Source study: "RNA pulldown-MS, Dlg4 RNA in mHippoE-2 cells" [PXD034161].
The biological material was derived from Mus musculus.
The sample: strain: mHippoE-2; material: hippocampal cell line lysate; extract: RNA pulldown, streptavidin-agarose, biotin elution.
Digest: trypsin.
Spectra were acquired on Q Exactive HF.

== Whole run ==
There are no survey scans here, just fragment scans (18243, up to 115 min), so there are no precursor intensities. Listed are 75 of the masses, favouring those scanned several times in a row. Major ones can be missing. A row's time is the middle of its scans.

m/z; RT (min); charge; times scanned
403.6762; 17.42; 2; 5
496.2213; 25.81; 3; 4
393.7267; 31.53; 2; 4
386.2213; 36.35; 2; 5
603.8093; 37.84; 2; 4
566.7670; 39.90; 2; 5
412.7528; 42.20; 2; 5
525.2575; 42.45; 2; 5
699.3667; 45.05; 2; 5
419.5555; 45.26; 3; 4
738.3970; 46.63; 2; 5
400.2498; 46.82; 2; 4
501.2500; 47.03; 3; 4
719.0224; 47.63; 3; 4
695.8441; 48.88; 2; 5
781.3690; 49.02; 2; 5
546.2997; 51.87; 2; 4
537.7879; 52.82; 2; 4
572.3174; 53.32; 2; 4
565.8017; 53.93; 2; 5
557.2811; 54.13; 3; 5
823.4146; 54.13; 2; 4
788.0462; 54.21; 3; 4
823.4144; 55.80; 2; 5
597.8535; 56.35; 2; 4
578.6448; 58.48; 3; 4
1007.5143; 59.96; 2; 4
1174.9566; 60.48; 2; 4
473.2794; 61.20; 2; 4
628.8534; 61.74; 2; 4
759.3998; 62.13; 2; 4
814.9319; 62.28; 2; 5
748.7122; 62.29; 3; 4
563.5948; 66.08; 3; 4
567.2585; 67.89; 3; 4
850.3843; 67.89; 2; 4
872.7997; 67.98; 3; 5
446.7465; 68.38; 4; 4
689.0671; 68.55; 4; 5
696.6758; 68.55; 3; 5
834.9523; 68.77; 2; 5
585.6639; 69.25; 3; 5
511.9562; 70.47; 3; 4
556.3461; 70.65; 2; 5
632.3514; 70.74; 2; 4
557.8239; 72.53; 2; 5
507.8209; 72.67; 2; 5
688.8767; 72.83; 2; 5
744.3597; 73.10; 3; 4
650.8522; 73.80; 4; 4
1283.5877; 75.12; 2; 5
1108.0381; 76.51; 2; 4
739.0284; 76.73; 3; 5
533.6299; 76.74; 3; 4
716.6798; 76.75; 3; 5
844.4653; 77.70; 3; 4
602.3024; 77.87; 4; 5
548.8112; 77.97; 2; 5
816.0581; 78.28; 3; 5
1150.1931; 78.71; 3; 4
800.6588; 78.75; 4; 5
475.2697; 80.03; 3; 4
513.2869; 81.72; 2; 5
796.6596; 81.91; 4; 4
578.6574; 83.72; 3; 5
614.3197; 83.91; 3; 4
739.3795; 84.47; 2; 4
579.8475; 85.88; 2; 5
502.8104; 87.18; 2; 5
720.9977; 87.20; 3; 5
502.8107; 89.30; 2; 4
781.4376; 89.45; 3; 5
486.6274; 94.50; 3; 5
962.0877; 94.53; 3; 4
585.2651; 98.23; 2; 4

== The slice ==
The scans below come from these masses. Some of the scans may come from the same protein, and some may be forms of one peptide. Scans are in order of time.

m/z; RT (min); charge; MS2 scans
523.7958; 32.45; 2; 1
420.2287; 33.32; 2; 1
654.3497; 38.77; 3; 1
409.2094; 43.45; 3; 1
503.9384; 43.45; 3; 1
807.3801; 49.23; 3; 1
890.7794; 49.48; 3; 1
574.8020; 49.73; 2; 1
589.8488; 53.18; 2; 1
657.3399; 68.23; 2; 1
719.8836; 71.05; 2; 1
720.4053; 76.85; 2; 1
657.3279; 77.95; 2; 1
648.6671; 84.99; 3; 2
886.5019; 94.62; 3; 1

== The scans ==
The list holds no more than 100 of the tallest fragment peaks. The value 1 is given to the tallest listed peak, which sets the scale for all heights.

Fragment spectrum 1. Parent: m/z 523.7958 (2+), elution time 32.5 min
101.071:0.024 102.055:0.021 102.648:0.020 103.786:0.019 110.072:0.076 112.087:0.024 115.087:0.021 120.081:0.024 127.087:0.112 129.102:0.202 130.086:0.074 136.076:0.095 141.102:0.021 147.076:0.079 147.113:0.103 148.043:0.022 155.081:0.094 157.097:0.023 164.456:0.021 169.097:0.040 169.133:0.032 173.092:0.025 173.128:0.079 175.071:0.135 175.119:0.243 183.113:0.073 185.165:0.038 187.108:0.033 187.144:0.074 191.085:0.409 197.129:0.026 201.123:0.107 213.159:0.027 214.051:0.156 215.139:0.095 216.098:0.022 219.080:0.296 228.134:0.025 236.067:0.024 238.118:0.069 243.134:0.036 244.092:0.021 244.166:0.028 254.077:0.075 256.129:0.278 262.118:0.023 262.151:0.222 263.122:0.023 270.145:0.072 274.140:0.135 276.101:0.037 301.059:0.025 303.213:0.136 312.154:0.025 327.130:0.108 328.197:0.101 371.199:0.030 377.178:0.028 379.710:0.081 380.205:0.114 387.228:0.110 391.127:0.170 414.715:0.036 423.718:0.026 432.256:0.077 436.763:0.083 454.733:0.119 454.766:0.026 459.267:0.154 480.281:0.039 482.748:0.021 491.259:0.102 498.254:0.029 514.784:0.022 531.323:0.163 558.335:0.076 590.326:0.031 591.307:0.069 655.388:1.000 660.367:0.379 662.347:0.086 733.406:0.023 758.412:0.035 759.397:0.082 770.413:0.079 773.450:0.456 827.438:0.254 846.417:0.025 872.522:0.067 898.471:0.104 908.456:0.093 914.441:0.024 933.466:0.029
Assignment: SSVLEVEKR - 99%
From: Protein phosphatase 1 regulatory subunit 12B (Ppp1r12b, Q8BG95)
Annotation:
mz,ion
102.055,E immonium
112.087,R-NH3 immonium
147.076,a2
175.071,b2
175.119,y1
256.129,b3-H2O
274.140,b3
303.213,y2
432.256,y3
436.763,y7 2+
480.281,y8 2+
498.254,b5-H2O
531.323,y4
660.367,y5
773.450,y6
872.522,y7
Probably mixed in: M[Oxidation]AGDPVANVR, 2+, precursor 523.26. Ions: b2 219.080, b3 276.101, b4 391.127, y4 459.267, y5 558.335, y6 655.388, y7 770.413, y8 827.438, y9 898.471

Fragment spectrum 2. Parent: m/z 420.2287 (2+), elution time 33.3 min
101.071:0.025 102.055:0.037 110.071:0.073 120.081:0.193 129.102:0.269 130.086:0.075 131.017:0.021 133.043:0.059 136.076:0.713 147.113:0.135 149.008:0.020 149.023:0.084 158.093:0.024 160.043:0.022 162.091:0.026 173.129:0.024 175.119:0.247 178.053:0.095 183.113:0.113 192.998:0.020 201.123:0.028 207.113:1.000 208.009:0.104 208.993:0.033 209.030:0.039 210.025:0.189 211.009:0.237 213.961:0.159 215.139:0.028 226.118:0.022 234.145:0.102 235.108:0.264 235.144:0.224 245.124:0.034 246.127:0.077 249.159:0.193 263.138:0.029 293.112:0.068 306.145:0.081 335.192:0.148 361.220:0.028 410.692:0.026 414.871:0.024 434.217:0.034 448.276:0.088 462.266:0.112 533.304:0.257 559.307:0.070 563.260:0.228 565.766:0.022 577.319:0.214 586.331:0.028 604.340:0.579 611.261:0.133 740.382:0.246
Assignment: VYELTSK - 99%
From: Microprocessor complex subunit DGCR8 (Dgcr8, Q9EQM6)
Annotation:
mz,ion
102.055,E immonium
129.102,y1-H2O
130.086,y1-NH3
136.076,Y immonium
147.113,y1
234.145,y2
235.144,a2
263.138,b2
335.192,y3
448.276,y4
559.307,y5-H2O
577.319,y5
740.382,y6

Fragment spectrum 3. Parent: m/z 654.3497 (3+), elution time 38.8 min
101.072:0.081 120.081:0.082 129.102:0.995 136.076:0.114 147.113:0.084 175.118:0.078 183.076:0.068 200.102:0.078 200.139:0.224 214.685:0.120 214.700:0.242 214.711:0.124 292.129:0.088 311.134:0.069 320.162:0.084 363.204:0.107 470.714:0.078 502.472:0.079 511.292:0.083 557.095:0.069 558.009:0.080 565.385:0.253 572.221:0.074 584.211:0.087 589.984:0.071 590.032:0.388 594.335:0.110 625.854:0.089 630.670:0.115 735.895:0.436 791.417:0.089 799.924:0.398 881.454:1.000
Assignment: AKYQYGGLNSGRPVTPPR - 90%
From: Serine/threonine-protein phosphatase PP1-beta catalytic subunit (Ppp1cb, P62141)
Annotation:
mz,ion
101.072,Q immonium
136.076,Y immonium
175.118,y1
200.139,b2
292.129,YQ internal
363.204,b3
625.854,y12 2+
630.670,y17 3+
735.895,y14 2+
791.417,y15-NH3 2+
799.924,y15 2+
881.454,b8

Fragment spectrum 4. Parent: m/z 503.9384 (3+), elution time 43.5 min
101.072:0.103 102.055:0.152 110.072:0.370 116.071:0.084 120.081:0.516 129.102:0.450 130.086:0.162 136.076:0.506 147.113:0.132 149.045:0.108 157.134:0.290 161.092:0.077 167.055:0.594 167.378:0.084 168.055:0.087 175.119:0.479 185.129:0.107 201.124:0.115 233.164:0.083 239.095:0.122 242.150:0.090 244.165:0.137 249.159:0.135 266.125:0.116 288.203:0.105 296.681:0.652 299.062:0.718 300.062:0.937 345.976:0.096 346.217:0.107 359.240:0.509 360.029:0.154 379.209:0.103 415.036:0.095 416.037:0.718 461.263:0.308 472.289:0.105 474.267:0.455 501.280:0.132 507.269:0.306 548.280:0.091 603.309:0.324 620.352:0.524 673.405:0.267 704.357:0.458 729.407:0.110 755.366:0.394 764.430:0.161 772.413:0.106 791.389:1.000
Assignment: LQHQLVSTEDALR - 99%
From: CAP-Gly domain-containing linker protein 2 (Clip2, Q9Z0H8)
Annotation:
mz,ion
101.072,Q immonium
102.055,E immonium
110.072,H immonium
175.119,y1
242.150,b2
288.203,y2
359.240,y3
379.209,b3
474.267,y4
507.269,b4
603.309,y5
620.352,b5
704.357,y6
791.389,y7

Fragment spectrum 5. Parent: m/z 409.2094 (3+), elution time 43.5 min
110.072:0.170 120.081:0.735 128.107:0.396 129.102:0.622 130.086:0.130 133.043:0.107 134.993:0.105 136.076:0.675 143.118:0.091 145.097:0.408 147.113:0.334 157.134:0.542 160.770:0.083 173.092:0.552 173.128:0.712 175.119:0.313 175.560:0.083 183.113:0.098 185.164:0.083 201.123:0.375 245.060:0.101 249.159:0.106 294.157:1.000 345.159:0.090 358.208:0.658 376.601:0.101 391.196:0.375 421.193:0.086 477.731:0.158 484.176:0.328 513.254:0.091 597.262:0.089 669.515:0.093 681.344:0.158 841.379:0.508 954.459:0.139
Assignment: VTALC[Carbamidomethyl]WHPNK - 99%
From: Gem-associated protein 5 (Gemin5, Q8BX17)
Annotation:
mz,ion
110.072,H immonium
129.102,y1-H2O
130.086,y1-NH3
133.043,C(cam) immonium
147.113,y1
173.128,a2
183.113,b2-H2O
201.123,b2
345.159,ALC[Carbamidomethyl] internal
358.208,y3
421.193,y6 2+
477.731,y7 2+
484.176,C[Carbamidomethyl]WH internal
513.254,y8 2+
597.262,LC[Carbamidomethyl]WH internal
681.344,y5
841.379,y6
954.459,y7

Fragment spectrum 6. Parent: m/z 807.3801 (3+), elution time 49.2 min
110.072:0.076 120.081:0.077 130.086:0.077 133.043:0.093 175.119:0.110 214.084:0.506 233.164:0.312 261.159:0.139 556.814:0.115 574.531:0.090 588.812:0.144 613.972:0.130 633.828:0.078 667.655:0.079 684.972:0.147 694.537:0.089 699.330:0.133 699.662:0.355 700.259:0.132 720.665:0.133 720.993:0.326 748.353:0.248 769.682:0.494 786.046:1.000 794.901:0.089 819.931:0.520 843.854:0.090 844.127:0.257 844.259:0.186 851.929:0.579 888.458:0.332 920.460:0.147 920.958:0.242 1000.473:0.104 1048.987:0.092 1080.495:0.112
Assignment: IFC[Carbamidomethyl]C[Carbamidomethyl]HGGLSPDLQSM[Oxidation]EQIRR - 90%
From: Serine/threonine-protein phosphatase PP1-beta catalytic subunit (Ppp1cb, P62141) (or a close relative)
Annotation:
mz,ion
110.072,H immonium
120.081,F immonium
133.043,C(cam) immonium
175.119,y1
233.164,a2
261.159,b2
556.814,y9-CH4SO 2+
588.812,y9 2+
720.665,y18 3+
720.993,y18 3+ 13C
769.682,y19 3+
786.046,p-CH4SO 3+
794.901,y13 2+
819.931,y15-CH4SO 2+
851.929,y15 2+
888.458,y16-CH4SO 2+
920.460,y16 2+
920.958,y16 2+ 13C
1000.473,y17 2+
1080.495,y18 2+

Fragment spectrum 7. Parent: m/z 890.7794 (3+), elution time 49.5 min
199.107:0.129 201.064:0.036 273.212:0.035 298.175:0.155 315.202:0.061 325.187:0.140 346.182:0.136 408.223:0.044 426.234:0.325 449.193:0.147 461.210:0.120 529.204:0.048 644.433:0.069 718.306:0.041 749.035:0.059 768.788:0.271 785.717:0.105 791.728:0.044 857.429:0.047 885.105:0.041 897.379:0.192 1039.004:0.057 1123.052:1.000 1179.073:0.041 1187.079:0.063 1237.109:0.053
Assignment: TPVQPASLPLRGEQEAVPHSDDGGGR - 90%
From: Tastin (Troap, B7ZNG4)
Annotation:
mz,ion
199.107,b2
298.175,b3
325.187,PVQ internal
346.182,y4
408.223,b4-H2O
426.234,b4
449.193,y9 2+
461.210,y5
718.306,y14-H2O 2+
885.105,p-NH3 3+
897.379,y9
1039.004,y20 2+
1123.052,y22 2+
1187.079,y23 2+

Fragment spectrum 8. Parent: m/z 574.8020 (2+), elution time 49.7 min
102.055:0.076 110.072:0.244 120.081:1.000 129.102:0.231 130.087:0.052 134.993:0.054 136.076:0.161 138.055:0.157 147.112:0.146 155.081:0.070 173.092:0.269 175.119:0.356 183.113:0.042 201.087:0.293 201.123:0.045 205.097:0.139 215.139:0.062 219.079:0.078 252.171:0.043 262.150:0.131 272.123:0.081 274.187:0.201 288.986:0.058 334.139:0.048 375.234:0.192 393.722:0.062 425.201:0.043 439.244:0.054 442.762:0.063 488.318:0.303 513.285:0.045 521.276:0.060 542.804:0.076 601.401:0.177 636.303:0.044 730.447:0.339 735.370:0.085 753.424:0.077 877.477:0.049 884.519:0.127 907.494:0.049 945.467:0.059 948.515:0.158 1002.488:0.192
Assignment: AEAM[Oxidation]EILLSR - 99%
From: Spermatogenesis-associated serine-rich protein 2 (Spats2, Q8K1N4)
Annotation:
mz,ion
102.055,E immonium
173.092,a2
175.119,y1
201.087,b2
262.150,y2
272.123,b3
375.234,y3
439.244,y7 2+
488.318,y4
542.804,p-CH4SO 2+
601.401,y5
730.447,y6
877.477,y7
884.519,y8-CH4SO
948.515,y8

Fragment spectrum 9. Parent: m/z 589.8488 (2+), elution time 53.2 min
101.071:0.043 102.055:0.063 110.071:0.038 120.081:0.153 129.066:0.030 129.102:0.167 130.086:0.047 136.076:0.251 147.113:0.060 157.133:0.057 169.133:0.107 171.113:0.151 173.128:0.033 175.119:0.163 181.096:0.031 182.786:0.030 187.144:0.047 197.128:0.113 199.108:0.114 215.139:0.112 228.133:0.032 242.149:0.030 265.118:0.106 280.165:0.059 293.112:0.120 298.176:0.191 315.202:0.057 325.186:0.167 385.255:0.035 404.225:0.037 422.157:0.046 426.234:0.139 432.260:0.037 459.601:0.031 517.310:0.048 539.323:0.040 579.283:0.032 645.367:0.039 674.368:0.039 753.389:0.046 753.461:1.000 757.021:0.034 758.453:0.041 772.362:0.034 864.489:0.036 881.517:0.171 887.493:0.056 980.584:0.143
Compared with scan 7, this peptide measures about 1491.63 Da lighter. Shared peaks include scan 7's b2, b3 and b4.
Assignment: TPVQPASLPLR - 99%
From: Tastin (Troap, B7ZNG4)
Annotation:
mz,ion
101.071,Q immonium
169.133,PV-CO internal
171.113,a2
175.119,y1
181.096,b2-H2O
197.128,PV internal
199.108,b2
228.133,VQ internal
280.165,b3-H2O
298.176,b3
325.186,PVQ internal
385.255,y3
426.234,b4
432.260,y8-H2O 2+
539.323,y10 2+
753.461,y7
864.489,y8-NH3
881.517,y8
980.584,y9

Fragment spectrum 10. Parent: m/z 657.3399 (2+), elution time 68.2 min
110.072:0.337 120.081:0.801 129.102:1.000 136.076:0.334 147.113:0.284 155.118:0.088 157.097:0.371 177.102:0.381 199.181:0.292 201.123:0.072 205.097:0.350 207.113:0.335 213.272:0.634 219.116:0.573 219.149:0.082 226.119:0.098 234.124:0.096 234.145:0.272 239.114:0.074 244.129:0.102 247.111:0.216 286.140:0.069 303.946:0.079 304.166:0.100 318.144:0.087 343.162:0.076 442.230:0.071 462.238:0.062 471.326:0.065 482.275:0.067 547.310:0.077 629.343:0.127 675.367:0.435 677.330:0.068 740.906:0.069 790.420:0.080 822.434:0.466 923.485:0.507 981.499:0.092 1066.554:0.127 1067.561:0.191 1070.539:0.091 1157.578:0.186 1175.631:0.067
Assignment: GVSFTFGADVVSK - 99%
From: Serine/threonine-protein phosphatase PP1-beta catalytic subunit (Ppp1cb, P62141)
Annotation:
mz,ion
120.081,F immonium
129.102,a2
147.113,y1
157.097,b2
177.102,FG-CO internal
205.097,FG internal
226.119,b3-H2O
234.145,y2
244.129,b3
286.140,ADV internal
343.162,GADV internal
547.310,y5
675.367,y7
822.434,y8
923.485,y9
1157.578,y11

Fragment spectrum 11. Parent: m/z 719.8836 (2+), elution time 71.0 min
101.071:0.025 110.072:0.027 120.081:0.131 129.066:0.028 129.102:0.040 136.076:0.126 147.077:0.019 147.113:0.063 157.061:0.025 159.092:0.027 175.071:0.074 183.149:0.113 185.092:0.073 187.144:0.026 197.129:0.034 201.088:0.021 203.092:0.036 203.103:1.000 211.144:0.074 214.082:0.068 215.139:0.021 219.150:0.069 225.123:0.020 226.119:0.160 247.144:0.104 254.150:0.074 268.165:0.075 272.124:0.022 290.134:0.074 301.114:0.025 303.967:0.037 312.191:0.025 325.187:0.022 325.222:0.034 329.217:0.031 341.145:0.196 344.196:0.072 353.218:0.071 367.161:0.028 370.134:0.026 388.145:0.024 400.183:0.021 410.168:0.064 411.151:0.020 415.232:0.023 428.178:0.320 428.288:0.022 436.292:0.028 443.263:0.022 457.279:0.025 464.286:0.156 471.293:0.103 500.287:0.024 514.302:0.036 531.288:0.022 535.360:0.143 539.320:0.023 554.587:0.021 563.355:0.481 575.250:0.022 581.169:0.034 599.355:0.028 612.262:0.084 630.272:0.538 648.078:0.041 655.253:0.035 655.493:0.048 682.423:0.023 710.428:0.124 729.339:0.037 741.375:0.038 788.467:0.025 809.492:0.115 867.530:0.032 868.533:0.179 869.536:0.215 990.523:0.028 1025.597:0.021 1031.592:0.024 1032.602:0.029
Assignment: FVPIGPVVPQDSPS - 99%
From: Tastin (Troap, B7ZNG4)
Annotation:
mz,ion
101.071,Q immonium
120.081,F immonium
185.092,y2-H2O
203.103,y2
219.150,a2
247.144,b2
254.150,GPV internal
268.165,PIG internal
272.124,y3-H2O
290.134,y3
325.187,VPQ internal
341.145,PQD internal
344.196,b3
353.218,GPVV internal
428.178,PQDS internal
457.279,b4
464.286,PIGPV internal
514.302,b5
563.355,PIGPVV internal
612.262,y6-H2O
630.272,y6
682.423,a7
710.428,b7
729.339,y7
809.492,b8

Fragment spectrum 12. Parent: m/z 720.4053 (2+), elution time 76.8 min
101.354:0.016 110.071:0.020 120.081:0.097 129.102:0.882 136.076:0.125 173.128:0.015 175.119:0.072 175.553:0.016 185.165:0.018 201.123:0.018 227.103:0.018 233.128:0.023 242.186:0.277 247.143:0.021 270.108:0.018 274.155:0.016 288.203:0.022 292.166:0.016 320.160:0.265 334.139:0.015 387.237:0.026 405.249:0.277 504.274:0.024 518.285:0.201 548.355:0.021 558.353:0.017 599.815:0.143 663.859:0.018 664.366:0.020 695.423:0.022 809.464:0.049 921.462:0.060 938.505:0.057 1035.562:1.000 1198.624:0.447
Assignment: IKYPENFFLLR - 99%
From: Serine/threonine-protein phosphatase PP1-beta catalytic subunit (Ppp1cb, P62141) (or a close relative)
Annotation:
mz,ion
120.081,F immonium
136.076,Y immonium
175.119,y1
227.103,PE internal
242.186,b2
288.203,y2
292.166,KY internal
387.237,b3-H2O
405.249,b3
518.285,y8 2+
548.355,y4
599.815,y9 2+
663.859,y10 2+
664.366,y10 2+ 13C
695.423,y5
809.464,y6
938.505,y7
1035.562,y8
1198.624,y9

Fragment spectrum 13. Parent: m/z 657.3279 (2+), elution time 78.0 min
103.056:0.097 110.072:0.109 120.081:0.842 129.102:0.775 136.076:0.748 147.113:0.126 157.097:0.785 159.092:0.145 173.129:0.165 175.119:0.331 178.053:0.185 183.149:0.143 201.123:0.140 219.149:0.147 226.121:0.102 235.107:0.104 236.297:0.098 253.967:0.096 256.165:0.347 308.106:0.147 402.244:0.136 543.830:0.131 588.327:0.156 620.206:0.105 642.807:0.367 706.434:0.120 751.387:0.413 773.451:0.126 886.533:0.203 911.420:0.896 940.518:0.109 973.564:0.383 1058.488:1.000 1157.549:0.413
Assignment: GVVFC[Carbamidomethyl]YWLNR - 99%
From: Gem-associated protein 5 (Gemin5, Q8BX17)
Annotation:
mz,ion
120.081,F immonium
129.102,a2
136.076,Y immonium
157.097,b2
159.092,W immonium
175.119,y1
256.165,b3
308.106,FC[Carbamidomethyl] internal
402.244,y3
588.327,y4
751.387,y5
911.420,y6
1058.488,y7
1157.549,y8

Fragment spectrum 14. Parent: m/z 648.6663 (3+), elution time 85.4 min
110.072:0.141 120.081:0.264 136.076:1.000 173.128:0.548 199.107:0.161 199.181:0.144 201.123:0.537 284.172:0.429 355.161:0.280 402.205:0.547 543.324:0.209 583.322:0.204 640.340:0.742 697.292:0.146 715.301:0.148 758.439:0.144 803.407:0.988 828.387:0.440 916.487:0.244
Assignment: ISPEQWSSLLYGDLAHK - 90%
From: Roquin-2 (Rc3h2, P0C090)
Annotation:
mz,ion
110.072,H immonium
136.076,Y immonium
173.128,a2
201.123,b2
284.172,y2
355.161,PEQ internal
402.205,y7 2+
583.322,y5
640.340,y6
715.301,PEQWSS internal
803.407,y7
828.387,b7
916.487,y8

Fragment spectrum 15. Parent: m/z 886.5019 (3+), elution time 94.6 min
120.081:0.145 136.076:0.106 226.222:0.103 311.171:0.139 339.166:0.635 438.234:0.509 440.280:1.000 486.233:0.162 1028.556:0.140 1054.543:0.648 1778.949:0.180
Assignment: [Gln->pyro-Glu]-QQVFILAATNRPDIIDPAILRPGR - 60%; or something unlisted - 40%
From: Nuclear valosin-containing protein-like (Nvl, Q9DBY8), if the peptide is right
Annotation:
mz,ion
120.081,F immonium
311.171,a3
339.166,b3
440.280,y8 2+
486.233,b4
1778.949,b16

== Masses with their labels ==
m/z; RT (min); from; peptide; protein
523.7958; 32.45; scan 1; SSVLEVEKR; Ppp1r12b
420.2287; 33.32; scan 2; VYELTSK; Dgcr8
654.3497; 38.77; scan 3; AKYQYGGLNSGRPVTPPR; Ppp1cb
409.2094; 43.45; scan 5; VTALC[Carbamidomethyl]WHPNK; Gemin5
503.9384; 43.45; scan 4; LQHQLVSTEDALR; Clip2
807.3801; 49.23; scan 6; IFC[Carbamidomethyl]C[Carbamidomethyl]HGGLSPDLQSM[Oxidation]EQIRR; Ppp1cb (or a close relative)
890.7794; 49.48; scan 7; TPVQPASLPLRGEQEAVPHSDDGGGR; Troap
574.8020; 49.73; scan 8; AEAM[Oxidation]EILLSR; Spats2
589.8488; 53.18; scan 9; TPVQPASLPLR; Troap
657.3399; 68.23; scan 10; GVSFTFGADVVSK; Ppp1cb
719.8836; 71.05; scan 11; FVPIGPVVPQDSPS; Troap
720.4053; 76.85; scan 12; IKYPENFFLLR; Ppp1cb (or a close relative)
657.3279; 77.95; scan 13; GVVFC[Carbamidomethyl]YWLNR; Gemin5
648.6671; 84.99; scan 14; ISPEQWSSLLYGDLAHK; Rc3h2
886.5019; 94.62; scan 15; [Gln->pyro-Glu]-QQVFILAATNRPDIIDPAILRPGR (uncertain); Nvl, if the peptide is right

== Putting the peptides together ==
- Scans 3, 6, 10 and 12: 4 peptides of Serine/threonine-protein phosphatase PP1-beta catalytic subunit (Ppp1cb, P62141). These scans cover residues 111-121, 168-187, 221-233 and 302-319 of its 327 residues. 2 of the peptides could also come from a close relative.
- Scans 5 and 13: 2 peptides of Gem-associated protein 5 (Gemin5, Q8BX17). These scans cover residues 132-141 and 429-438 of its 1502 residues.
- Scans 7, 9 and 11: 3 peptides of Tastin (Troap, B7ZNG4). These scans cover residues 258-283 and 655-668 of its 668 residues.